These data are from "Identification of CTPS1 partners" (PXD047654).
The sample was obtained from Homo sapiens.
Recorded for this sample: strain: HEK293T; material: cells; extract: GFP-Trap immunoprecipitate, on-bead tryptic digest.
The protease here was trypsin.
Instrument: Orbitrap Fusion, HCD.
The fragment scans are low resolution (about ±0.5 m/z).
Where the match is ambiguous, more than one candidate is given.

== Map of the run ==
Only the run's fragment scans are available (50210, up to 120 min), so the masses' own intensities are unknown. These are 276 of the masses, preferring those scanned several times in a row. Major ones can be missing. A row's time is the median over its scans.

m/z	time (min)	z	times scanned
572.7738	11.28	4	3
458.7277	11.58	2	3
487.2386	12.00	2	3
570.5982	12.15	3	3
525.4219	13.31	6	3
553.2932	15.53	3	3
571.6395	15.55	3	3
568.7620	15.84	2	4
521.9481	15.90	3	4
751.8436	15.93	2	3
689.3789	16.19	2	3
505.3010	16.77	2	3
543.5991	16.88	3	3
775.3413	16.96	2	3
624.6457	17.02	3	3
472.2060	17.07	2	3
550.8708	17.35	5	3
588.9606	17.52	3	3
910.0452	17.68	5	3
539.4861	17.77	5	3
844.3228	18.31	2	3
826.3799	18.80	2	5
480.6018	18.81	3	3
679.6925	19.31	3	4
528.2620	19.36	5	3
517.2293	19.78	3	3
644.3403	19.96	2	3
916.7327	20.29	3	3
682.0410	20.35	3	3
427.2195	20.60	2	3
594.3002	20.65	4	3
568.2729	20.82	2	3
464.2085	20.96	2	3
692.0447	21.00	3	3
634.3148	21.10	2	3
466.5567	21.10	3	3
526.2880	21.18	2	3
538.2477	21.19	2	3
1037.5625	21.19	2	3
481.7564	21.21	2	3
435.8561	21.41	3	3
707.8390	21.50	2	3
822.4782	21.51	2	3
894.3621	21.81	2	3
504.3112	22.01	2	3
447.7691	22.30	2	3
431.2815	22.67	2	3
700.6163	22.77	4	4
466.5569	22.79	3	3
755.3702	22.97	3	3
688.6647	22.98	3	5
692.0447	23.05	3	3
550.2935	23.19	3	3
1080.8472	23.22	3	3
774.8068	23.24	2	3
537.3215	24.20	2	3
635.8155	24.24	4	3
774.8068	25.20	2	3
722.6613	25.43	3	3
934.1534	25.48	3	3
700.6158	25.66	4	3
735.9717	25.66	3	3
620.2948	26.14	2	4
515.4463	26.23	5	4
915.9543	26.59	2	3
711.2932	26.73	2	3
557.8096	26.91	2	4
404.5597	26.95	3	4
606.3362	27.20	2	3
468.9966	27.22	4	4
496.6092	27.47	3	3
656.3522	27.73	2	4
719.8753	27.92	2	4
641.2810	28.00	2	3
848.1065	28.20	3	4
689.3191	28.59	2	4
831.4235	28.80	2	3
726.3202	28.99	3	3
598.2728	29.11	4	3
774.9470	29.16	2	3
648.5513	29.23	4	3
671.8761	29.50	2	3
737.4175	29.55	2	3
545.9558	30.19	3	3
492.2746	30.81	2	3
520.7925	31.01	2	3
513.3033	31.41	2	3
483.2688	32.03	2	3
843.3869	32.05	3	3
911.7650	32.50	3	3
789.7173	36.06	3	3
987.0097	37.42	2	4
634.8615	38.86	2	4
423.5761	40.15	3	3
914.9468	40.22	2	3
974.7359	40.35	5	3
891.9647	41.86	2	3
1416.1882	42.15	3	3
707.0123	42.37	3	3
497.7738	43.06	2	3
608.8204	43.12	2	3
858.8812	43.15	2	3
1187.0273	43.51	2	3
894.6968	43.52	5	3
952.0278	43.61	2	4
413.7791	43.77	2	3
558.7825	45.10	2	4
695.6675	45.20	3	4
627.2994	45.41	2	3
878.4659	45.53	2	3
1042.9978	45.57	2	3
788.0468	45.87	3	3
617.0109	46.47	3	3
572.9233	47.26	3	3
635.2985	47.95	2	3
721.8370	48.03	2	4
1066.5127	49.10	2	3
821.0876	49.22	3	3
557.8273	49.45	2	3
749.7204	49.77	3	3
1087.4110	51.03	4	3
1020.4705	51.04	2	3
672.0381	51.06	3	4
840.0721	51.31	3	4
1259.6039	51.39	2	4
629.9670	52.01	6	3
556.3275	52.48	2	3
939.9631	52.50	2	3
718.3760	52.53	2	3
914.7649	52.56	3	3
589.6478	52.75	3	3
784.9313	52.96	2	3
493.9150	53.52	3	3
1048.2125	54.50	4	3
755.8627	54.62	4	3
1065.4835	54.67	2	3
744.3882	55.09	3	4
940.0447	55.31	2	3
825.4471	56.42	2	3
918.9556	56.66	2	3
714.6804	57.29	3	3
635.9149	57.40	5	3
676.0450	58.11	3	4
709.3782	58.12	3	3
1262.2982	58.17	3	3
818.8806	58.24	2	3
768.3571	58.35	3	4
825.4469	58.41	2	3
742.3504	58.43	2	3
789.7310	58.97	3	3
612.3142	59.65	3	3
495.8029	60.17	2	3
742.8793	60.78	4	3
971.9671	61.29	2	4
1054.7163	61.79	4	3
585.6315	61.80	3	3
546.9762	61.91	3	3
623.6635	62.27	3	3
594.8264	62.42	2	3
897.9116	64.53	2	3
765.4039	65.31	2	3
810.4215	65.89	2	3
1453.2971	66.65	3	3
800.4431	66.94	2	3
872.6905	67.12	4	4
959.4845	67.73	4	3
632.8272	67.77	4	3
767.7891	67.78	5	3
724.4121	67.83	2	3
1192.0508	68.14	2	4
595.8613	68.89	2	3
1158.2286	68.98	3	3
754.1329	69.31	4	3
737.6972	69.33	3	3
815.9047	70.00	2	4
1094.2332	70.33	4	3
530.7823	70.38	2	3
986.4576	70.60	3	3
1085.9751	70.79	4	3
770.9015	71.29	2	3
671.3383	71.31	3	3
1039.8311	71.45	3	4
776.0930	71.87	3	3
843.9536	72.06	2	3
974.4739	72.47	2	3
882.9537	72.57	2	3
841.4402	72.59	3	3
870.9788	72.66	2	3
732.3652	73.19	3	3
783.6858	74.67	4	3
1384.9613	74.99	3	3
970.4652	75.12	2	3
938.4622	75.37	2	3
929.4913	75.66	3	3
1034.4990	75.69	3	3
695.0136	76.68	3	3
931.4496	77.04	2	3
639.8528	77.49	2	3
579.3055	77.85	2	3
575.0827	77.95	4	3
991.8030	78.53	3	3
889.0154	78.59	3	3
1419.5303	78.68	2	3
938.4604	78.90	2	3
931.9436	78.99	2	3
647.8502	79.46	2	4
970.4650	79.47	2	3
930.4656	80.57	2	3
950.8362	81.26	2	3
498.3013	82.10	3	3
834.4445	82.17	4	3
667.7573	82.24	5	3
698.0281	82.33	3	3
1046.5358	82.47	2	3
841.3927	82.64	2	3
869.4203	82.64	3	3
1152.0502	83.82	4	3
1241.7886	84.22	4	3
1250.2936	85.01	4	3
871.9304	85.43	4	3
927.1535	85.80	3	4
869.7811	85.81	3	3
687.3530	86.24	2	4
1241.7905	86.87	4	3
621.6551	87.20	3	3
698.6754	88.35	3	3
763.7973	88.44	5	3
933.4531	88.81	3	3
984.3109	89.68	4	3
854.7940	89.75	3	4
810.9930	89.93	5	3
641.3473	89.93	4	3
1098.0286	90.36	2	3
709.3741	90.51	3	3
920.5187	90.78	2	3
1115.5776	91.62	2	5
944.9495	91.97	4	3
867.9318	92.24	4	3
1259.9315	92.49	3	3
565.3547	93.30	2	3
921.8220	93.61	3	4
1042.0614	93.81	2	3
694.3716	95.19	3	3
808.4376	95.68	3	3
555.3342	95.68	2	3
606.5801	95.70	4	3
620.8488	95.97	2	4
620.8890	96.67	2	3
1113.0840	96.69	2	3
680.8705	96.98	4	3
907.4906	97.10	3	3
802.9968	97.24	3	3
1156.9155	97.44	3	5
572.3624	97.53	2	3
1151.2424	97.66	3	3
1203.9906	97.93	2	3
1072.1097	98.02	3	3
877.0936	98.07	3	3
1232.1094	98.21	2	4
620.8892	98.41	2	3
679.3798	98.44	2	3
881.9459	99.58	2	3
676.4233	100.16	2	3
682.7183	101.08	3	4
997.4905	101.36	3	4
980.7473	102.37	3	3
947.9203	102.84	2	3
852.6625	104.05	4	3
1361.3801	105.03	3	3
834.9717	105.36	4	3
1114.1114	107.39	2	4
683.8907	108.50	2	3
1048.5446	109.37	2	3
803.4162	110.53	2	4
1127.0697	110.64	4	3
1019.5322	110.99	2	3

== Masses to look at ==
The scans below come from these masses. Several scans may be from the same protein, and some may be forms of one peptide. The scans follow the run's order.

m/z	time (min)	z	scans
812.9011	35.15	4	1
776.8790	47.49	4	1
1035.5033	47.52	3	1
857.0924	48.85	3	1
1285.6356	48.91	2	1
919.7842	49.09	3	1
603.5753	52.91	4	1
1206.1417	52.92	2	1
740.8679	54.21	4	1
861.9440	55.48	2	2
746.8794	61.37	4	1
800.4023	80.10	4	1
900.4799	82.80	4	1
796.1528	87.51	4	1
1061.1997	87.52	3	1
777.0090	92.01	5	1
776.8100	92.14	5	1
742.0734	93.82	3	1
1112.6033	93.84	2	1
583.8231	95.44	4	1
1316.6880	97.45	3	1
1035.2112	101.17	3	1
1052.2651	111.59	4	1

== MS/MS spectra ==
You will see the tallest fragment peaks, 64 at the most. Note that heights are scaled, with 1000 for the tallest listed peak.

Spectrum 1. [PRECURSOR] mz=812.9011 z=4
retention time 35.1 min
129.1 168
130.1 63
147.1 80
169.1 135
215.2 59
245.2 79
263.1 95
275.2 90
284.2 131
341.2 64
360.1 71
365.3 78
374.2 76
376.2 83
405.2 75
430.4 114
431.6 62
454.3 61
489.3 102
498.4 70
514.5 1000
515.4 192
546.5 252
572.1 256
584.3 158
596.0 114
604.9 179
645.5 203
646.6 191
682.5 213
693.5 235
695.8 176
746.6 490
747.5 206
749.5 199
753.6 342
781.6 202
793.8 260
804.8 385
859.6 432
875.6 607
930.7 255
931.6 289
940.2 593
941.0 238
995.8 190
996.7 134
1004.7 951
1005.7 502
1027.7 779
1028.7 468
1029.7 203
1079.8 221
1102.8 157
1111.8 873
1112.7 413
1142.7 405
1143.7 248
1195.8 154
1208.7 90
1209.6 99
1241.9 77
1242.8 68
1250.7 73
Candidate: TM(ox)RPTQKDSETVDEDEEVDPALTVGTIKK (prob. 99%)
Protein: Protein RRP5 homolog (PDCD11, Q14690)
Peak identities: [(129.1, "y1-H2O"), (147.1, "y1"), (245.2, "y4 2+"), (275.2, "y2"), (405.2, "b3"), (430.4, "b7 2+ or y8 2+"), (489.3, "y4"), (514.5, "y10 2+"), (546.5, "y5"), (572.1, "y11 2+"), (584.3, "b15 3+"), (596.0, "b10 2+"), (645.5, "y6"), (746.6, "y7"), (747.5, "y7 iso1"), (753.6, "b13 2+"), (859.6, "y8"), (875.6, "b15 2+"), (930.7, "y9"), (940.2, "b16 2+"), (1004.7, "b17 2+"), (1027.7, "y10"), (1028.7, "y10 iso1"), (1111.8, "b19 2+"), (1142.7, "y11"), (1143.7, "y11 iso1"), (1195.8, "y22 2+ or b21 2+"), (1241.9, "y12"), (1242.8, "y12 iso1"), (1250.7, "y23-H2O 2+")]

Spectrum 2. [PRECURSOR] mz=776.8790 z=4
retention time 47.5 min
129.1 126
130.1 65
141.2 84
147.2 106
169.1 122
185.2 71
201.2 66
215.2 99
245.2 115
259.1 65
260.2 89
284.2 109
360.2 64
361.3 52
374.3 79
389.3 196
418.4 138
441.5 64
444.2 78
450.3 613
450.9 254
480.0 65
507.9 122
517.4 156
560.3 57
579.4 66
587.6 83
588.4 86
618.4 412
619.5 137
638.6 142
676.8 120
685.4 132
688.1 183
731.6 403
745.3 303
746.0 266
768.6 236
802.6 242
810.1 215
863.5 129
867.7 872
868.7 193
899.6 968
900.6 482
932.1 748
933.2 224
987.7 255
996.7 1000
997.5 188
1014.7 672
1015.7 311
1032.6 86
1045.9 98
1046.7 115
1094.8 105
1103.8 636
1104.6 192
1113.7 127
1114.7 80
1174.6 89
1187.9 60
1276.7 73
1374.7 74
Candidate: TMRPTQKDSETVDEDEEVDPALTVGTIK (prob. 99%)
Protein: Protein RRP5 homolog (PDCD11, Q14690)
Peak identities: [(129.1, "y1-H2O"), (147.2, "y1"), (215.2, "b2-H2O"), (259.1, "y5 2+"), (260.2, "y2"), (389.3, "b3"), (418.4, "y4"), (450.3, "y9 2+"), (480.0, "b8 2+"), (507.9, "y10 2+"), (517.4, "y5"), (618.4, "y6"), (619.5, "y6 iso1"), (638.6, "b11 2+"), (688.1, "b12 2+"), (731.6, "y7"), (745.3, "b13 2+"), (768.6, "b20 3+"), (802.6, "y8"), (810.1, "b14 2+"), (863.5, "b23 3+"), (867.7, "b15 2+"), (899.6, "y9"), (900.6, "y9 iso1"), (932.1, "b16 2+"), (987.7, "b17-H2O 2+"), (996.7, "b17 2+"), (1014.7, "y10"), (1015.7, "y10 iso1"), (1045.9, "b18 2+"), (1094.8, "b19-H2O 2+"), (1103.8, "b19 2+"), (1113.7, "y11"), (1114.7, "y11 iso1"), (1174.6, "b10"), (1187.9, "b21 2+"), (1374.7, "b12")]

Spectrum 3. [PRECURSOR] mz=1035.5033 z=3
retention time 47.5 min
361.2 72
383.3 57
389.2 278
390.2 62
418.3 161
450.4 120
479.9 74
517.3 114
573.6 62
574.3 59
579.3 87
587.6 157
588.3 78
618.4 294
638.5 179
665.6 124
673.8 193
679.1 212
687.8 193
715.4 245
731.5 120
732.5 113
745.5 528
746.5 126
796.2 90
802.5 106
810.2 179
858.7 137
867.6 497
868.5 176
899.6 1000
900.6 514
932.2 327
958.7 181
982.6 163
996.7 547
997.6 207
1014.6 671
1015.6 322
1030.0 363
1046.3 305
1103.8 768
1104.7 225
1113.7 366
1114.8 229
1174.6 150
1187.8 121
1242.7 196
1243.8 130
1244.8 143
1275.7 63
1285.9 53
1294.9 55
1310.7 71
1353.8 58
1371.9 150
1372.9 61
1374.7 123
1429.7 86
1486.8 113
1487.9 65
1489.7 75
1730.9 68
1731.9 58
The same neutral mass as scan 2, in a different charge state and at about the same time. Shared peaks include scan 2's y5, y6, y7, y8, y9, y9 2+, y10 and y11.
Candidate: TMRPTQKDSETVDEDEEVDPALTVGTIK (prob. 99%)
Protein: Protein RRP5 homolog (PDCD11, Q14690)
Peak identities: [(389.2, "b3"), (390.2, "b3 iso1"), (418.3, "y4"), (450.4, "y9 2+"), (479.9, "b8 2+"), (517.3, "y5"), (618.4, "y6"), (638.5, "b11 2+"), (687.8, "b12 2+"), (715.4, "b6"), (731.5, "y7"), (745.5, "b13 2+"), (802.5, "y8"), (810.2, "b14 2+"), (858.7, "b15-H2O 2+"), (867.6, "b15 2+"), (899.6, "y9"), (900.6, "y9 iso1"), (932.2, "b16 2+"), (996.7, "b17 2+"), (1014.6, "y10"), (1015.6, "y10 iso1"), (1046.3, "b18 2+"), (1103.8, "b19 2+"), (1113.7, "y11"), (1114.8, "y11 iso1"), (1174.6, "b10"), (1187.8, "b21 2+"), (1242.7, "y12"), (1243.8, "y12 iso1"), (1275.7, "b11"), (1294.9, "b23 2+"), (1353.8, "y13-H2O"), (1371.9, "y13"), (1374.7, "b12"), (1486.8, "y14"), (1487.9, "y14 iso1"), (1489.7, "b13"), (1730.9, "y16"), (1731.9, "y16 iso1")]

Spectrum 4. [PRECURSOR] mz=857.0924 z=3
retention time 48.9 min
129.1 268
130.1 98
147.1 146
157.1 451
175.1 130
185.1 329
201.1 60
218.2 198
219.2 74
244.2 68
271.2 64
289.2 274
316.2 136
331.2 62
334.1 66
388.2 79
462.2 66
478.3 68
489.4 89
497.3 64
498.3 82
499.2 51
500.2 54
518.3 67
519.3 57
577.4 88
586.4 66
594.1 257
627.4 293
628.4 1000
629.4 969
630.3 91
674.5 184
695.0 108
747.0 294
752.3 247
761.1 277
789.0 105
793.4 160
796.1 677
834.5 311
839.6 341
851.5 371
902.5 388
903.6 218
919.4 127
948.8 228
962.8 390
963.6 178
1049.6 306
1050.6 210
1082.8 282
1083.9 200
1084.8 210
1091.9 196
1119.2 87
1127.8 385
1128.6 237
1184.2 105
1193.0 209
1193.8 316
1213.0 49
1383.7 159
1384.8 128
Candidate: AIMSDKFVTSTSDHFVEGQTVAAK (prob. 99%)
Protein: Protein RRP5 homolog (PDCD11, Q14690)
Peak identities: [(129.1, "y1-H2O"), (147.1, "y1"), (157.1, "a2"), (185.1, "b2"), (201.1, "y2-NH3"), (218.2, "y2"), (271.2, "y3-H2O"), (289.2, "y3"), (316.2, "b3"), (388.2, "y4"), (489.4, "y5"), (500.2, "b5-H2O"), (518.3, "b5"), (594.1, "y11 2+"), (628.4, "b6-H2O"), (674.5, "y7"), (695.0, "y13 2+"), (761.1, "b14 2+"), (789.0, "y15 2+"), (793.4, "b7"), (796.1, "y22 3+"), (834.5, "b15 2+"), (839.6, "y16 2+"), (851.5, "precursor-H2O 3+"), (902.5, "y9"), (903.6, "y9 iso1"), (948.8, "b17 2+"), (962.8, "y18 2+"), (1049.6, "y10"), (1050.6, "y10 iso1"), (1091.9, "b20 2+"), (1127.8, "y21 2+"), (1184.2, "y22-H2O 2+"), (1193.0, "y22 2+"), (1383.7, "b13"), (1384.8, "b13 iso1")]

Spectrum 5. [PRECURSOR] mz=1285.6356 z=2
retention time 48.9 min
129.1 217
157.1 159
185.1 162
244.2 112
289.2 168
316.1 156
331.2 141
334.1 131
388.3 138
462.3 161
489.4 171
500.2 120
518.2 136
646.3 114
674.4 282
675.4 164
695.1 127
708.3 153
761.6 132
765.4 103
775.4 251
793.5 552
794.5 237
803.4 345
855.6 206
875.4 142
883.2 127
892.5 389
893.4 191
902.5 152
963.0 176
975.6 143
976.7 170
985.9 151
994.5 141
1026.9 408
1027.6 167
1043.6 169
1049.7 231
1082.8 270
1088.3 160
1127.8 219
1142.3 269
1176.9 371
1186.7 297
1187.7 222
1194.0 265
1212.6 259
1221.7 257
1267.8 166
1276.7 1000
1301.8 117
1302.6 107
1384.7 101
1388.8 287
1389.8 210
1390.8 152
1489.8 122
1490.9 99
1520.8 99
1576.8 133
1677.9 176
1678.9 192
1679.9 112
Candidate: AIMSDKFVTSTSDHFVEGQTVAAK via the M+1 peak (prob. 99%)
Protein: Protein RRP5 homolog (PDCD11, Q14690)
Peak identities: [(129.1, "y1-H2O"), (157.1, "a2"), (185.1, "b2"), (289.2, "y3"), (316.1, "b3"), (388.3, "y4"), (489.4, "y5"), (500.2, "b5-H2O"), (518.2, "b5"), (646.3, "b6"), (674.4, "y7"), (675.4, "y7 iso1"), (695.1, "y13 2+"), (765.4, "a7"), (775.4, "b7-H2O"), (793.5, "b7"), (794.5, "b7 iso1"), (803.4, "y8"), (892.5, "b8"), (893.4, "b8 iso1"), (902.5, "y9"), (975.6, "b9-H2O"), (1026.9, "y19 2+"), (1049.7, "y10"), (1127.8, "y21 2+"), (1176.9, "b22 2+"), (1186.7, "y11"), (1187.7, "y11 iso1"), (1301.8, "y12"), (1302.6, "y12 iso1"), (1388.8, "y13"), (1389.8, "y13 iso1"), (1489.8, "y14"), (1490.9, "y14 iso1"), (1520.8, "b14"), (1576.8, "y15"), (1677.9, "y16"), (1678.9, "y16 iso1")]

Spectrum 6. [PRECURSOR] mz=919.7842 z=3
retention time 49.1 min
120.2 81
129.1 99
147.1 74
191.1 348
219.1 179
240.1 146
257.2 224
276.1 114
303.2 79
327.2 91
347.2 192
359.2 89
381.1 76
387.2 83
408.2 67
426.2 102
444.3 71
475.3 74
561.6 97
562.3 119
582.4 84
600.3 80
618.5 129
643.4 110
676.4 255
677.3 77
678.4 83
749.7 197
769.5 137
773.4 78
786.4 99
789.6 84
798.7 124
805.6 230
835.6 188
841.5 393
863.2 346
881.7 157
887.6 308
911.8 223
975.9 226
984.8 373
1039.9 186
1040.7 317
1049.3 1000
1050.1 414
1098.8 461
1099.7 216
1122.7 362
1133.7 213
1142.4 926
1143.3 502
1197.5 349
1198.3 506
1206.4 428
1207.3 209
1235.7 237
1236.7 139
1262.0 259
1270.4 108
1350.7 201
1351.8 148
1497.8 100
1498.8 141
Candidate: AFQQSVEQDNLFDISTEEGSTKRK (prob. 99%)
Protein: Protein RRP5 homolog (PDCD11, Q14690)
Peak identities: [(120.2, "imm F"), (129.1, "y1-H2O"), (147.1, "y1"), (191.1, "a2"), (219.1, "b2"), (303.2, "y2"), (347.2, "b3"), (475.3, "b4"), (562.3, "b5"), (618.5, "y11 2+"), (643.4, "b6-H2O"), (676.4, "y6"), (677.3, "y6 iso1"), (749.7, "y13 2+"), (773.4, "b7-NH3"), (805.6, "y7"), (863.2, "y15 2+"), (984.8, "y17 2+"), (1049.3, "y18 2+"), (1098.8, "y19 2+"), (1122.7, "y10"), (1142.4, "y20 2+"), (1206.4, "y21 2+"), (1235.7, "y11"), (1236.7, "y11 iso1"), (1270.4, "y22 2+"), (1350.7, "y12"), (1351.8, "y12 iso1"), (1497.8, "y13")]

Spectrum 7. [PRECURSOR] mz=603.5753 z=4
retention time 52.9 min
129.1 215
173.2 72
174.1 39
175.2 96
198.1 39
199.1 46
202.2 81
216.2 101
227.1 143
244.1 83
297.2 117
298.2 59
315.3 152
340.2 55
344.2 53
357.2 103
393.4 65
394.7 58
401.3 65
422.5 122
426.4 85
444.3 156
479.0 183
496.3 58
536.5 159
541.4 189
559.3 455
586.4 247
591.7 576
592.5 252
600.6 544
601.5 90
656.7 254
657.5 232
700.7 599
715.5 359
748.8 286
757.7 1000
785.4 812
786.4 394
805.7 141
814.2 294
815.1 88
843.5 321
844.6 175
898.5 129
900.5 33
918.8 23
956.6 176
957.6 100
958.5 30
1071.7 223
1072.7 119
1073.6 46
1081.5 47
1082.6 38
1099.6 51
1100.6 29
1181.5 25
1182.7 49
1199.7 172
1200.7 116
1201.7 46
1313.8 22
Candidate: SKVEDPEINSIQDIKEGQLLR (prob. 99%)
Protein: Protein RRP5 homolog (PDCD11, Q14690)
Peak identities: [(175.2, "y1"), (198.1, "b2-H2O"), (199.1, "b2-NH3"), (216.2, "b2"), (297.2, "b3-H2O"), (315.3, "b3"), (393.4, "b7 2+"), (401.3, "y3"), (422.5, "y7 2+"), (426.4, "b4-H2O"), (444.3, "b4"), (479.0, "y8 2+"), (536.5, "y9 2+"), (541.4, "b10-H2O 2+ or b5-H2O"), (559.3, "b5"), (586.4, "y5"), (600.6, "y10 2+"), (656.7, "y17 3+ or y11 2+"), (700.7, "y12 2+"), (715.5, "y6"), (757.7, "y13 2+"), (785.4, "b7"), (786.4, "b7 iso1"), (814.2, "y14 2+"), (843.5, "y7"), (844.6, "y7 iso1"), (898.5, "b8"), (956.6, "y8"), (957.6, "y8 iso1"), (1071.7, "y9"), (1072.7, "y9 iso1"), (1081.5, "b10-H2O"), (1099.6, "b10"), (1100.6, "b10 iso1"), (1182.7, "y10-NH3"), (1199.7, "y10"), (1200.7, "y10 iso1")]

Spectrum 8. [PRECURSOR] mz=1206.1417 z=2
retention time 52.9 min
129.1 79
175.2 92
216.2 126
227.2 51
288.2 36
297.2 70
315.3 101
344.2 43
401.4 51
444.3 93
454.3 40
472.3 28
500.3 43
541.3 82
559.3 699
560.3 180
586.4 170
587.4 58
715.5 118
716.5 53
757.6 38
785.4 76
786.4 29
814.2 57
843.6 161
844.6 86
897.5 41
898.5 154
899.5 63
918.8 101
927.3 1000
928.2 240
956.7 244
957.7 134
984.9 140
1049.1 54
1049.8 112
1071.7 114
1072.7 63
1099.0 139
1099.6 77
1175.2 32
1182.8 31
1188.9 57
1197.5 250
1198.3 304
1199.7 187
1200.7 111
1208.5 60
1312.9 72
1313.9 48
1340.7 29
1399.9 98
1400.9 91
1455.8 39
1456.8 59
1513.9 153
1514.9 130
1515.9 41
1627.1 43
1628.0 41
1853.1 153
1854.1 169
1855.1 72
The same neutral mass as scan 7, at another charge and at about the same time. Recurring here: that scan's y3, y5, y6, y7, y8, y9, y10 and y14 2+.
Candidate: SKVEDPEINSIQDIKEGQLLR (prob. 99%)
Protein: Protein RRP5 homolog (PDCD11, Q14690)
Peak identities: [(175.2, "y1"), (216.2, "b2"), (288.2, "y2"), (297.2, "b3-H2O"), (315.3, "b3"), (401.4, "y3"), (444.3, "b4"), (541.3, "b5-H2O"), (559.3, "b5"), (560.3, "b5 iso1"), (586.4, "y5"), (587.4, "y5 iso1"), (715.5, "y6"), (716.5, "y6 iso1"), (785.4, "b7"), (786.4, "b7 iso1"), (814.2, "y14 2+"), (843.6, "y7"), (844.6, "y7 iso1"), (898.5, "b8"), (899.5, "b8 iso1"), (927.3, "y16 2+"), (956.7, "y8"), (957.7, "y8 iso1"), (984.9, "y17 2+"), (1049.1, "y18 2+"), (1071.7, "y9"), (1072.7, "y9 iso1"), (1099.0, "y19 2+"), (1099.6, "b10"), (1182.8, "y10-NH3"), (1197.5, "precursor-H2O 2+"), (1199.7, "y10"), (1200.7, "y10 iso1"), (1312.9, "y11"), (1313.9, "y11 iso1"), (1340.7, "b12"), (1399.9, "y12"), (1400.9, "y12 iso1"), (1455.8, "b13"), (1513.9, "y13"), (1514.9, "y13 iso1"), (1627.1, "y14"), (1628.0, "y14 iso1"), (1853.1, "y16"), (1854.1, "y16 iso1")]

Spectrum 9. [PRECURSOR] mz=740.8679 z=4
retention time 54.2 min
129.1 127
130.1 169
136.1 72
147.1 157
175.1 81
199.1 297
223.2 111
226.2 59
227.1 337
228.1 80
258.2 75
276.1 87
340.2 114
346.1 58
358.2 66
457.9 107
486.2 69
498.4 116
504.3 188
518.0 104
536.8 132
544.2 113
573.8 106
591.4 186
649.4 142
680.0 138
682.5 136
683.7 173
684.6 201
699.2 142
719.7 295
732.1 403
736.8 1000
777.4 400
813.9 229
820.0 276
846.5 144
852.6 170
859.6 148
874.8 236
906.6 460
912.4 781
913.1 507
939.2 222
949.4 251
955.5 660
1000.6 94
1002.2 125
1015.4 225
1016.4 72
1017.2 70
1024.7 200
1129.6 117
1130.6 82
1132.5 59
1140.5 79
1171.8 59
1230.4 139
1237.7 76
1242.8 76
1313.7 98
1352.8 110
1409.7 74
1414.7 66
Candidate: PELSVRPSELEDGHTALNTHSVSPMEK (prob. 99%)
Protein: Protein RRP5 homolog (PDCD11, Q14690)
Peak identities: [(129.1, "y1-H2O"), (130.1, "y1-NH3"), (147.1, "y1"), (199.1, "a2"), (227.1, "b2"), (258.2, "y2-H2O"), (276.1, "y2"), (340.2, "b3"), (346.1, "y6 2+"), (457.9, "y8 2+"), (486.2, "y4-H2O"), (498.4, "b9 2+ or a5"), (504.3, "y4"), (518.0, "y14 3+"), (573.8, "b16 3+"), (591.4, "y5"), (649.4, "b18 3+"), (682.5, "b6"), (777.4, "y7"), (820.0, "b23 3+"), (874.8, "y24 3+"), (912.4, "y25 3+"), (939.2, "b26 3+"), (955.5, "y26 3+"), (1129.6, "y10"), (1130.6, "y10 iso1"), (1140.5, "y21 2+"), (1237.7, "b11"), (1242.8, "y11"), (1313.7, "y12"), (1352.8, "b12"), (1409.7, "b13"), (1414.7, "y13")]

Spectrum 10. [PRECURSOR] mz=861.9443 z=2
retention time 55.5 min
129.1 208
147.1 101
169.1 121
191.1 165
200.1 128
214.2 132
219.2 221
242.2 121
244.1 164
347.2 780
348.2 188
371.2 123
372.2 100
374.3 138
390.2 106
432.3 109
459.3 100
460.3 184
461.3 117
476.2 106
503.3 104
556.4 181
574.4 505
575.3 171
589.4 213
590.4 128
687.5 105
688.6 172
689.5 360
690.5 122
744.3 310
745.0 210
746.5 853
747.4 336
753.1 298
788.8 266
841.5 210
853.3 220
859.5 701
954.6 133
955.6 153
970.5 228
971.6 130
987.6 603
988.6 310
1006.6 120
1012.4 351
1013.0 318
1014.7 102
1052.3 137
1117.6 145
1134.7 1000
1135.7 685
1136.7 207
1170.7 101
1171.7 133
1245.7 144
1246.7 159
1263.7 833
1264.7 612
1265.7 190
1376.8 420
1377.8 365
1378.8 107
Candidate: FAQLEFQLGDAERAK (prob. 99%)
Protein: Protein RRP5 homolog (PDCD11, Q14690)
Peak identities: [(129.1, "y1-H2O"), (147.1, "y1"), (191.1, "a2"), (200.1, "y2-H2O"), (219.2, "b2"), (347.2, "b3"), (374.3, "y3"), (432.3, "a4"), (460.3, "b4"), (503.3, "y4"), (556.4, "y5-H2O"), (574.4, "y5"), (575.3, "y5 iso1"), (589.4, "b5"), (689.5, "y6"), (690.5, "y6 iso1"), (746.5, "y7"), (747.4, "y7 iso1"), (753.1, "y13 2+"), (841.5, "y8-H2O"), (853.3, "precursor-H2O 2+"), (859.5, "y8"), (987.6, "y9"), (988.6, "y9 iso1"), (1006.6, "a9"), (1117.6, "y10-NH3"), (1134.7, "y10"), (1135.7, "y10 iso1"), (1245.7, "y11-H2O"), (1246.7, "y11-NH3"), (1263.7, "y11"), (1264.7, "y11 iso1"), (1376.8, "y12"), (1377.8, "y12 iso1")]

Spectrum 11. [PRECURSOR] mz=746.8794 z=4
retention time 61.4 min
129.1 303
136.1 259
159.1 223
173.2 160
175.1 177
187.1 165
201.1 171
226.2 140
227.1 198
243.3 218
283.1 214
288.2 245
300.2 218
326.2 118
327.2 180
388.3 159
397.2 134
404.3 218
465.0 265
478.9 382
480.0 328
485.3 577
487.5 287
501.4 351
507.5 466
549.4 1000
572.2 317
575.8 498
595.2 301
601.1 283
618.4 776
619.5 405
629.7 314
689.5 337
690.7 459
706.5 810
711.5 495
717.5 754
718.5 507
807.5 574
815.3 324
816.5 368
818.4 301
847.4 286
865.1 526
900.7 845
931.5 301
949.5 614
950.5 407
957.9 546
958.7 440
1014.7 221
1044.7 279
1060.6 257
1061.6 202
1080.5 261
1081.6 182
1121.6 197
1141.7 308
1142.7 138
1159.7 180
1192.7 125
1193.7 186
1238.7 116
Candidate: no reliable match

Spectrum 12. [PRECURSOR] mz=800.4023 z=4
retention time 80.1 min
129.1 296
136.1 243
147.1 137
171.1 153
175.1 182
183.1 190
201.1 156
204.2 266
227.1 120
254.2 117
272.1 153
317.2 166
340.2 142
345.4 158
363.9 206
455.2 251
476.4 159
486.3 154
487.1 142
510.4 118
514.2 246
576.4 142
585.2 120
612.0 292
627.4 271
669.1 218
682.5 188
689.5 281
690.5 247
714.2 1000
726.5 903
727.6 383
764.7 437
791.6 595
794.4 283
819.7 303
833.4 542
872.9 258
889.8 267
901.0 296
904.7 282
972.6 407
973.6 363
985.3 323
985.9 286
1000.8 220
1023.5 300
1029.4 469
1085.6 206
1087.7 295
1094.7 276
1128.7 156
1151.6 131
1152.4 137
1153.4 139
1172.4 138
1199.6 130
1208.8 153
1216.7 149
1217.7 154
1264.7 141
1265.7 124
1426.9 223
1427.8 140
Candidate: IGTVSIFHM(ox)SDSYSETPLEDFVPQKVVR via the M+1 peak (prob. 90%)
Protein: Protein RRP5 homolog (PDCD11, Q14690)
Peak identities: [(136.1, "imm Y"), (171.1, "b2"), (175.1, "y1"), (254.2, "b3-H2O"), (272.1, "b3"), (363.9, "y6 2+"), (714.2, "y12 2+"), (726.5, "y6"), (727.6, "y6 iso1"), (764.7, "y13 2+"), (872.9, "y15 2+"), (972.6, "y8"), (1087.7, "y9"), (1172.4, "y20 2+"), (1199.6, "y10-NH3"), (1216.7, "y10"), (1426.9, "y12"), (1427.8, "y12 iso1")]

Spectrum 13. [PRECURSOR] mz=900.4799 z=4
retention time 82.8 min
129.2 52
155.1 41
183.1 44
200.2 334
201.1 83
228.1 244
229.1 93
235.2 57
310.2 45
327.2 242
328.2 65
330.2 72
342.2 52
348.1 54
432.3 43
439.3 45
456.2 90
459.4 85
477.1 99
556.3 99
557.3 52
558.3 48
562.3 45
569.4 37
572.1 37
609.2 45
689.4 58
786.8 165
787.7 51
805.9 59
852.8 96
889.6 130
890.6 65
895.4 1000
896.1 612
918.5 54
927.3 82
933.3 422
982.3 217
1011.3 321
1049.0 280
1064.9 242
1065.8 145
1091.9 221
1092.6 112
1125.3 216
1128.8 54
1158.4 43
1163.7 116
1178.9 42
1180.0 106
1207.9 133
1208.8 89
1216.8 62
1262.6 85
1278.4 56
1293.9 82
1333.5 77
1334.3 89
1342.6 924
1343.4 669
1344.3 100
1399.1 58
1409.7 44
Candidate: NLVELSFLPGDTGKPDVLSASLEGQLTKQEERK (prob. 99%)
Protein: Protein RRP5 homolog (PDCD11, Q14690)
Peak identities: [(129.2, "y1-H2O"), (200.2, "a2"), (228.1, "b2"), (310.2, "b3-NH3"), (327.2, "b3"), (432.3, "y3"), (439.3, "b4-NH3"), (456.2, "b4"), (569.4, "b5"), (689.4, "y5"), (852.8, "y15 2+"), (895.4, "y25 3+"), (896.1, "precursor-H2O 4+"), (918.5, "y7"), (933.3, "y26 3+"), (1011.3, "y28 3+"), (1049.0, "y29 3+"), (1064.9, "y19 2+"), (1091.9, "y30 3+"), (1128.8, "y20 2+"), (1207.9, "y22 2+"), (1216.8, "y10"), (1293.9, "y24 2+"), (1342.6, "y25 2+"), (1399.1, "y26 2+")]

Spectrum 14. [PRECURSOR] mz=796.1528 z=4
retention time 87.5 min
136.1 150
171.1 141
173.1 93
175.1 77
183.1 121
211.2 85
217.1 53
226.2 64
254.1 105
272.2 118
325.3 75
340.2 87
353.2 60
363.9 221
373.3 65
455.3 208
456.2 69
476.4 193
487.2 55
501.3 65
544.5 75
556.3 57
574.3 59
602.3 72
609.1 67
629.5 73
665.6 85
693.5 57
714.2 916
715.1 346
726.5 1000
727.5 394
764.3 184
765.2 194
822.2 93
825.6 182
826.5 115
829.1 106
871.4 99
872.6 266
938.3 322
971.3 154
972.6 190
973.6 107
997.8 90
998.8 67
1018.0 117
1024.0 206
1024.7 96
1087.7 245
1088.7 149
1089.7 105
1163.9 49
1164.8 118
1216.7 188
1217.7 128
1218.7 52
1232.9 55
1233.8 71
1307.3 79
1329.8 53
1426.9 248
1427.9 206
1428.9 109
Candidate: IGTVSIFHMSDSYSETPLEDFVPQKVVR (prob. 99%)
Protein: Protein RRP5 homolog (PDCD11, Q14690)
Peak identities: [(136.1, "imm Y"), (171.1, "b2"), (175.1, "y1"), (254.1, "b3-H2O"), (272.2, "b3"), (353.2, "b4-H2O"), (363.9, "y6 2+"), (373.3, "y3"), (501.3, "y4"), (544.5, "y9 2+"), (609.1, "y10 2+"), (629.5, "y5"), (665.6, "y11 2+ or y17 3+"), (714.2, "y12 2+"), (726.5, "y6"), (727.5, "y6 iso1"), (822.2, "y21 3+"), (825.6, "y7"), (826.5, "y7 iso1"), (829.1, "y14 2+"), (871.4, "y22 3+"), (872.6, "y15 2+"), (972.6, "y8"), (973.6, "y8 iso1"), (997.8, "y17 2+"), (1087.7, "y9"), (1088.7, "y9 iso1"), (1216.7, "y10"), (1217.7, "y10 iso1"), (1232.9, "y21 2+"), (1329.8, "y11"), (1426.9, "y12"), (1427.9, "y12 iso1")]

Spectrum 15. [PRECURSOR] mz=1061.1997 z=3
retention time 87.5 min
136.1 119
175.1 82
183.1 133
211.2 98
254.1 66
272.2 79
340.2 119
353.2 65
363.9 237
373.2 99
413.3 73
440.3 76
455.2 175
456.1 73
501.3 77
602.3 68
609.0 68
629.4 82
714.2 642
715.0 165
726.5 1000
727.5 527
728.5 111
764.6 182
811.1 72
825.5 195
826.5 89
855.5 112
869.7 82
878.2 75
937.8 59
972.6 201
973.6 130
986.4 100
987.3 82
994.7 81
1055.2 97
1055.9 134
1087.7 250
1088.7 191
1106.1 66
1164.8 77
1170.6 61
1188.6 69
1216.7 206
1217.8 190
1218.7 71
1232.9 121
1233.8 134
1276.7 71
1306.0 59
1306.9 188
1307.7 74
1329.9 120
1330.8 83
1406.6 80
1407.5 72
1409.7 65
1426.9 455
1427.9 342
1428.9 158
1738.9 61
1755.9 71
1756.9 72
The same neutral mass as scan 14, at another charge and at about the same time. Recurring here: that scan's y8, y9, y10, y10 2+, y11, y12, y12 2+ and y21 2+.
Candidate: IGTVSIFHMSDSYSETPLEDFVPQKVVR (prob. 99%)
Protein: Protein RRP5 homolog (PDCD11, Q14690)
Peak identities: [(136.1, "imm Y"), (175.1, "y1"), (254.1, "b3-H2O"), (272.2, "b3"), (353.2, "b4-H2O"), (363.9, "y6 2+"), (373.2, "y3"), (413.3, "y7 2+"), (440.3, "b5-H2O"), (501.3, "y4"), (609.0, "y10 2+"), (629.4, "y5"), (714.2, "y12 2+"), (726.5, "y6"), (727.5, "y6 iso1"), (764.6, "y13 2+"), (825.5, "y7"), (826.5, "y7 iso1"), (855.5, "b8"), (869.7, "b16-H2O 2+"), (972.6, "y8"), (973.6, "y8 iso1"), (1087.7, "y9"), (1088.7, "y9 iso1"), (1188.6, "b11"), (1216.7, "y10"), (1217.8, "y10 iso1"), (1232.9, "y21 2+"), (1306.0, "y22 2+"), (1329.9, "y11"), (1330.8, "y11 iso1"), (1406.6, "y24 2+"), (1426.9, "y12"), (1427.9, "y12 iso1"), (1755.9, "b16"), (1756.9, "b16 iso1")]

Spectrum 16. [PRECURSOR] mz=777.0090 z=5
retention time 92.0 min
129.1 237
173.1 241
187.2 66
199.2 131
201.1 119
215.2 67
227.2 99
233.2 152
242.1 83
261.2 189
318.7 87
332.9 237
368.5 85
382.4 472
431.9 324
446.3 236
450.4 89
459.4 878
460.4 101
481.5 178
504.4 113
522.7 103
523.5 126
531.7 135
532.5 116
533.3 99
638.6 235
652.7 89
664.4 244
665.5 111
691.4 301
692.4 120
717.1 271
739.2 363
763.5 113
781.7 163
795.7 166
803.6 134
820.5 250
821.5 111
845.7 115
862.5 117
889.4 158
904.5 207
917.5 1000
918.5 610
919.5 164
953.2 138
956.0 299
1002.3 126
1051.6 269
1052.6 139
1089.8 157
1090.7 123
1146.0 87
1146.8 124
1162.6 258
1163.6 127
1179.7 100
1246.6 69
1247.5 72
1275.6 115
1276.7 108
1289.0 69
Candidate: SIKPTHVVVTLEDGIIGCIHASHILDDVPEGTSPTTK via the M+1 peak (prob. 99%)
Protein: Protein RRP5 homolog (PDCD11, Q14690)
Peak identities: [(173.1, "a2"), (201.1, "b2"), (332.9, "b6 2+"), (382.4, "b7 2+"), (431.9, "b8 2+"), (446.3, "y4"), (459.4, "y9 2+"), (481.5, "b9 2+"), (533.3, "y5"), (664.4, "b6"), (665.5, "b6 iso1"), (691.4, "y7"), (692.4, "y7 iso1"), (739.2, "b14 2+"), (763.5, "b7"), (795.7, "b15 2+"), (820.5, "y8"), (821.5, "y8 iso1"), (862.5, "b8"), (917.5, "y9"), (918.5, "y9 iso1"), (953.2, "y18 2+"), (1089.8, "y21 2+"), (1146.0, "y22 2+ or b33 3+"), (1246.6, "y12"), (1289.0, "y25 2+")]

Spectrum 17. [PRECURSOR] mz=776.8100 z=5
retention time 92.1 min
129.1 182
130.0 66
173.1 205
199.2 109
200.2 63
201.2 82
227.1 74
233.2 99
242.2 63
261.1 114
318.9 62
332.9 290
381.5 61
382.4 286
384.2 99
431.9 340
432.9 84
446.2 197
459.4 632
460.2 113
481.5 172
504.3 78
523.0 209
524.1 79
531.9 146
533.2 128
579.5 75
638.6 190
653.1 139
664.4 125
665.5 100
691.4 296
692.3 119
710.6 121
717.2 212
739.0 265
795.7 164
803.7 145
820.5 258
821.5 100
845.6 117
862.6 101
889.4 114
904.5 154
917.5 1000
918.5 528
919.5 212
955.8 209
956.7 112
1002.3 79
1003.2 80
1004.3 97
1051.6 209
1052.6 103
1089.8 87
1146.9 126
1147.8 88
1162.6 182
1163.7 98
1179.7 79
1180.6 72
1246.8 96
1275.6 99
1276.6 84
Candidate: SIKPTHVVVTLEDGIIGCIHASHILDDVPEGTSPTTK (prob. 99%)
Protein: Protein RRP5 homolog (PDCD11, Q14690)
Peak identities: [(129.1, "y1-H2O"), (173.1, "a2"), (201.2, "b2"), (332.9, "b6 2+"), (382.4, "b7 2+"), (431.9, "b8 2+"), (446.2, "y4"), (459.4, "y9 2+"), (481.5, "b9 2+"), (531.9, "b10 2+"), (533.2, "y5"), (653.1, "b12 2+"), (664.4, "b6"), (691.4, "y7"), (692.3, "y7 iso1"), (710.6, "b13 2+"), (739.0, "b14 2+"), (795.7, "b15 2+"), (803.7, "b23 3+"), (820.5, "y8"), (821.5, "y8 iso1"), (862.6, "b8"), (917.5, "y9"), (918.5, "y9 iso1"), (955.8, "b27 3+"), (1089.8, "y21 2+"), (1246.8, "y12")]

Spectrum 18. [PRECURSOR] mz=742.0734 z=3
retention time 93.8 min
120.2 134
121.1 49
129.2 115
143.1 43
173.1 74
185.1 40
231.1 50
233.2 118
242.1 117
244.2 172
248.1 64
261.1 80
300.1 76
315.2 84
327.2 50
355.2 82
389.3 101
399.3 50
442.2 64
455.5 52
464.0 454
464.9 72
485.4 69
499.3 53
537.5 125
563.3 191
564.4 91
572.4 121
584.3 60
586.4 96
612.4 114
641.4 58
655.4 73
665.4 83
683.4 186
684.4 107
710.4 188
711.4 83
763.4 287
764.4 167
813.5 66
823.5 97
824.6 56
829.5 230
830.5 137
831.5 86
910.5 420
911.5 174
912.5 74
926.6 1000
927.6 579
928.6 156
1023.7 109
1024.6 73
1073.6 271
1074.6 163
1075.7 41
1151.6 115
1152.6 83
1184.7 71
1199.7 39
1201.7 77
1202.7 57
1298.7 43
Candidate: SIKDYGVFIQFPSGLSGLAPK (prob. 99%)
Protein: Protein RRP5 homolog (PDCD11, Q14690)
Peak identities: [(120.2, "imm F"), (129.2, "y1-H2O"), (173.1, "a2"), (244.2, "y2"), (315.2, "y3"), (464.0, "y10 2+"), (485.4, "y5"), (537.5, "y11 2+"), (572.4, "y6"), (763.4, "b7"), (764.4, "b7 iso1"), (829.5, "y9"), (830.5, "y9 iso1"), (910.5, "b8"), (911.5, "b8 iso1"), (926.6, "y10"), (927.6, "y10 iso1"), (1023.7, "b9"), (1024.6, "b9 iso1"), (1073.6, "y11"), (1074.6, "y11 iso1"), (1151.6, "b10"), (1152.6, "b10 iso1"), (1184.7, "y12-NH3"), (1201.7, "y12"), (1202.7, "y12 iso1"), (1298.7, "b11")]

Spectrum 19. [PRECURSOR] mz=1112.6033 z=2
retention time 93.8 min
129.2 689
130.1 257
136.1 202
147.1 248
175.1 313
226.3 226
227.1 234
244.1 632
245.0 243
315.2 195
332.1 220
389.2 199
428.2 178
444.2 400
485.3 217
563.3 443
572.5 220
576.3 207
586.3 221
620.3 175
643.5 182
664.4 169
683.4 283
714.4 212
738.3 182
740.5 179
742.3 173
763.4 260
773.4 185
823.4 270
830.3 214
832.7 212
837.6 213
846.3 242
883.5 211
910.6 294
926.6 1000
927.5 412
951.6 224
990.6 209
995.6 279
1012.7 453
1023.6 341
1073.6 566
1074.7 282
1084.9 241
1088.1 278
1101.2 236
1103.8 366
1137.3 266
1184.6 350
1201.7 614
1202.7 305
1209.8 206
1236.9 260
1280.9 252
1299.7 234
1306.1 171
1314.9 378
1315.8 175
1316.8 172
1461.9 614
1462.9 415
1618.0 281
Same neutral mass as scan 18, at another charge and at about the same time. Shared peaks include scan 18's b9, y2, y3, y5, y6, y10, y11 and y12.
Candidate: SIKDYGVFIQFPSGLSGLAPK (prob. 99%)
Protein: Protein RRP5 homolog (PDCD11, Q14690)
Peak identities: [(129.2, "y1-H2O"), (136.1, "imm Y"), (147.1, "y1"), (226.3, "y2-H2O"), (244.1, "y2"), (315.2, "y3"), (428.2, "y4"), (444.2, "b4"), (485.3, "y5"), (572.5, "y6"), (664.4, "b6"), (763.4, "b7"), (910.6, "b8"), (926.6, "y10"), (927.5, "y10 iso1"), (995.6, "a9"), (1012.7, "y19 2+"), (1023.6, "b9"), (1073.6, "y11"), (1074.7, "y11 iso1"), (1103.8, "precursor-H2O 2+"), (1201.7, "y12"), (1202.7, "y12 iso1"), (1314.9, "y13"), (1315.8, "y13 iso1"), (1461.9, "y14"), (1462.9, "y14 iso1"), (1618.0, "y16")]

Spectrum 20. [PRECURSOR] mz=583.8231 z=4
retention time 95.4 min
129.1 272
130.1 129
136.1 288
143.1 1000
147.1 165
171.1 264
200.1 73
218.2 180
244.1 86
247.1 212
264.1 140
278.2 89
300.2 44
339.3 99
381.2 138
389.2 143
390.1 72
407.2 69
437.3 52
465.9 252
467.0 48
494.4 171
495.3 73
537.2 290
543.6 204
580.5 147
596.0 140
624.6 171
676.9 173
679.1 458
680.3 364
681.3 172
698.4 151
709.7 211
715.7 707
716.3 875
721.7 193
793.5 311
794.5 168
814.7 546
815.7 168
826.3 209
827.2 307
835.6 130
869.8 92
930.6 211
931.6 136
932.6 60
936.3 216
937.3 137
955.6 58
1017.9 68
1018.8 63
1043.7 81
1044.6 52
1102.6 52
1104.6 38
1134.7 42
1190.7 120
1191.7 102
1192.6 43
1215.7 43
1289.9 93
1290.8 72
Candidate: AVQYNEPLKVFLHLADIYAK (prob. 99%)
Protein: Protein RRP5 homolog (PDCD11, Q14690)
Peak identities: [(129.1, "y1-H2O"), (136.1, "imm Y"), (143.1, "a2"), (147.1, "y1"), (171.1, "b2"), (200.1, "y2-H2O"), (218.2, "y2"), (381.2, "y3"), (465.9, "y8 2+"), (494.4, "y4"), (495.3, "y4 iso1"), (543.6, "y14 3+"), (596.0, "y10 2+"), (624.6, "y16 3+"), (679.1, "y17 3+"), (680.3, "y6"), (681.3, "y6 iso1"), (709.7, "y12 2+"), (721.7, "y18 3+"), (793.5, "y7"), (794.5, "y7 iso1"), (814.7, "y14 2+"), (827.2, "b14 2+"), (930.6, "y8"), (931.6, "y8 iso1"), (936.3, "y16 2+"), (1017.9, "y17 2+"), (1043.7, "y9"), (1044.6, "y9 iso1"), (1190.7, "y10"), (1191.7, "y10 iso1"), (1289.9, "y11 or b11")]

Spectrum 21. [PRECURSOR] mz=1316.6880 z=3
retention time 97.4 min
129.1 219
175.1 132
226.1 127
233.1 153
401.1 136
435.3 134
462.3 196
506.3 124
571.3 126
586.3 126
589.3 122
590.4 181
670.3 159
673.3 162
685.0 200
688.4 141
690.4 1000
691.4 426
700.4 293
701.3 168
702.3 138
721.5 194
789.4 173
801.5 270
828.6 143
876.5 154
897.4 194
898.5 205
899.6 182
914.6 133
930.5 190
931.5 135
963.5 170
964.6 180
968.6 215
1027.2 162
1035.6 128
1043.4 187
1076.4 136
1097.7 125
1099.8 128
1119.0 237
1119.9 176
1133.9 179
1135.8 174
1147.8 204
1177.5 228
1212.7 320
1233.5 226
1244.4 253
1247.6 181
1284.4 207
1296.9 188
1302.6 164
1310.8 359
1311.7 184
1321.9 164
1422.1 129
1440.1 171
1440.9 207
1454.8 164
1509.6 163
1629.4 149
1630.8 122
Candidate: TMVSLGVKNPLLDLTALEDKPLDEGYGISSVPSASNSK via the M+2 peak (prob. 95%)
Protein: General transcription factor IIH subunit 1 (GTF2H1, P32780)
Peak identities: [(129.1, "y1-H2O"), (233.1, "b2"), (401.1, "b4-H2O"), (435.3, "y4"), (506.3, "y5"), (571.3, "b6-H2O or b11 2+"), (589.3, "b6"), (670.3, "b7-H2O"), (673.3, "y7-NH3"), (685.0, "b13 2+"), (688.4, "b7"), (690.4, "y7"), (691.4, "y7 iso1"), (789.4, "y8"), (876.5, "y9"), (930.5, "b9"), (931.5, "b9 iso1"), (963.5, "y10"), (968.6, "y19 2+"), (1076.4, "y11"), (1119.0, "b21 2+ or b32 3+"), (1133.9, "y12")]

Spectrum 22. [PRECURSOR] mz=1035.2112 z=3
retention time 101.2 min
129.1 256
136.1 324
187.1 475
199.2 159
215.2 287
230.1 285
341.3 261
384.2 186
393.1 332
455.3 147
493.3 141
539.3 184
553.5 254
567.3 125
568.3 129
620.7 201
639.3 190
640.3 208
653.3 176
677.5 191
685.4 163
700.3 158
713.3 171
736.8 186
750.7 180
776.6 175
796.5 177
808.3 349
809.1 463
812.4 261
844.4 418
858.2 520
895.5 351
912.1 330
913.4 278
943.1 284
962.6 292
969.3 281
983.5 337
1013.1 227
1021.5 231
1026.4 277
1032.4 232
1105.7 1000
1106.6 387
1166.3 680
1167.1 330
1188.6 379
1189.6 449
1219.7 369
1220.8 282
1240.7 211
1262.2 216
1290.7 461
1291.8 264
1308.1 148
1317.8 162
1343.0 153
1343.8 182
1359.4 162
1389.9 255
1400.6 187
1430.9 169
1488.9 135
Candidate: (pyro)-QVFGTHTTQKELFDVVANPLVNDLIHGK (prob. 99%)
Protein: Kinesin-like protein KIF23 (KIF23, Q02241)
Peak identities: [(129.1, "y1-H2O"), (187.1, "y2-NH3"), (341.3, "y3"), (539.3, "b14 3+"), (553.5, "y10 2+"), (567.3, "y5"), (653.3, "b6"), (677.5, "b12 2+"), (750.7, "y20 3+ or b13 2+"), (796.5, "y7"), (808.3, "b14 2+ or b22 3+"), (858.2, "b15 2+"), (895.5, "y8"), (943.1, "b17 2+"), (983.5, "b9"), (1105.7, "y10"), (1106.6, "y10 iso1"), (1219.7, "y11"), (1220.8, "y11 iso1"), (1240.7, "b11"), (1290.7, "y12"), (1291.8, "y12 iso1"), (1389.9, "y13"), (1488.9, "y14")]

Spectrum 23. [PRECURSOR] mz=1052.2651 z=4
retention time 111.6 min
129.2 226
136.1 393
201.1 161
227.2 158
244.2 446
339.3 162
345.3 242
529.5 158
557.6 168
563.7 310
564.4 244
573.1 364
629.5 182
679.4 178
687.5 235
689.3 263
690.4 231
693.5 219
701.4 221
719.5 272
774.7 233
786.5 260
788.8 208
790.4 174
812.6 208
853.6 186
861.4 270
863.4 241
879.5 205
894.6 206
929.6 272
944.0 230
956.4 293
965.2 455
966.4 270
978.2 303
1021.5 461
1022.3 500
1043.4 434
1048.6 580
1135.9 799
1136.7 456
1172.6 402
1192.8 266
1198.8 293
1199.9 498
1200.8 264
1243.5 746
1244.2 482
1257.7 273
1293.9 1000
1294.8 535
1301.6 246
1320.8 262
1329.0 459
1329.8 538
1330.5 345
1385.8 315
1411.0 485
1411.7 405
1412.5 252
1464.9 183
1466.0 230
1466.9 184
Candidate: YYHGPTPIQSLQYATSQDIINSFQSIRQEMEAYTPK via the M+1 peak (prob. 85%)
Protein: General transcription factor IIH subunit 1 (GTF2H1, P32780)
Peak identities: [(129.2, "y1-H2O"), (136.1, "imm Y"), (227.2, "y2-NH3"), (244.2, "y2"), (345.3, "y3"), (529.5, "b9 2+"), (573.1, "b10 2+"), (629.5, "b11 2+"), (693.5, "b12 2+"), (701.4, "b6-H2O"), (719.5, "b6 or y18 3+"), (861.4, "b15 2+"), (929.6, "b8"), (965.2, "y16 2+"), (1021.5, "y26 3+ or y17 2+"), (1135.9, "y19 2+"), (1199.9, "y20 2+"), (1243.5, "y21 2+"), (1257.7, "b11"), (1293.9, "y22 2+ or y34 3+"), (1329.0, "y23 2+"), (1385.8, "b12"), (1411.0, "y24 2+"), (1411.7, "b25-H2O 2+")]

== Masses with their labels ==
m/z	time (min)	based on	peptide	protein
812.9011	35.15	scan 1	TM(ox)RPTQKDSETVDEDEEVDPALTVGTIKK	PDCD11
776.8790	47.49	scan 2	TMRPTQKDSETVDEDEEVDPALTVGTIK	PDCD11
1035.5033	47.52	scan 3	TMRPTQKDSETVDEDEEVDPALTVGTIK	PDCD11
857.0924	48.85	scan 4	AIMSDKFVTSTSDHFVEGQTVAAK	PDCD11
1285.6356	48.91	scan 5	AIMSDKFVTSTSDHFVEGQTVAAK via the M+1 peak	PDCD11
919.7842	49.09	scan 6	AFQQSVEQDNLFDISTEEGSTKRK	PDCD11
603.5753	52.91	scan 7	SKVEDPEINSIQDIKEGQLLR	PDCD11
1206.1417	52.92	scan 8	SKVEDPEINSIQDIKEGQLLR	PDCD11
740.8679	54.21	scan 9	PELSVRPSELEDGHTALNTHSVSPMEK	PDCD11
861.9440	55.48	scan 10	FAQLEFQLGDAERAK	PDCD11
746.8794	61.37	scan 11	no label	-
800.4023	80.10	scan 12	IGTVSIFHM(ox)SDSYSETPLEDFVPQKVVR via the M+1 peak	PDCD11
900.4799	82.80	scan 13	NLVELSFLPGDTGKPDVLSASLEGQLTKQEERK	PDCD11
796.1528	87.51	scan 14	IGTVSIFHMSDSYSETPLEDFVPQKVVR	PDCD11
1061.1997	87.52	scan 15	IGTVSIFHMSDSYSETPLEDFVPQKVVR	PDCD11
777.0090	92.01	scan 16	SIKPTHVVVTLEDGIIGCIHASHILDDVPEGTSPTTK via the M+1 peak	PDCD11
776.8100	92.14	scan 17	SIKPTHVVVTLEDGIIGCIHASHILDDVPEGTSPTTK	PDCD11
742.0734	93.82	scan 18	SIKDYGVFIQFPSGLSGLAPK	PDCD11
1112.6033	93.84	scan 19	SIKDYGVFIQFPSGLSGLAPK	PDCD11
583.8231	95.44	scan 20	AVQYNEPLKVFLHLADIYAK	PDCD11
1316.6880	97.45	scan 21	TMVSLGVKNPLLDLTALEDKPLDEGYGISSVPSASNSK via the M+2 peak	GTF2H1
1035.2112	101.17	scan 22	(pyro)-QVFGTHTTQKELFDVVANPLVNDLIHGK	KIF23
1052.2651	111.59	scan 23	YYHGPTPIQSLQYATSQDIINSFQSIRQEMEAYTPK via the M+1 peak	GTF2H1

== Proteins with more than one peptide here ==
- Scans 1, 2, 3, 4, 5, 6, 7, 8, 9, 10, 12, 13, 14, 15, 16, 17, 18, 19 and 20: 12 peptides of Protein RRP5 homolog (PDCD11, Q14690). These scans cover residues 22-45, 738-782, 1002-1030, 1045-1081, 1116-1142, 1255-1282, 1308-1328, 1389-1421, 1684-1703 and 1767-1781 of its 1871 residues.
- Scans 21 and 23: 2 peptides of General transcription factor IIH subunit 1 (GTF2H1, P32780). These scans cover residues 256-293 and 382-417 of its 548 residues.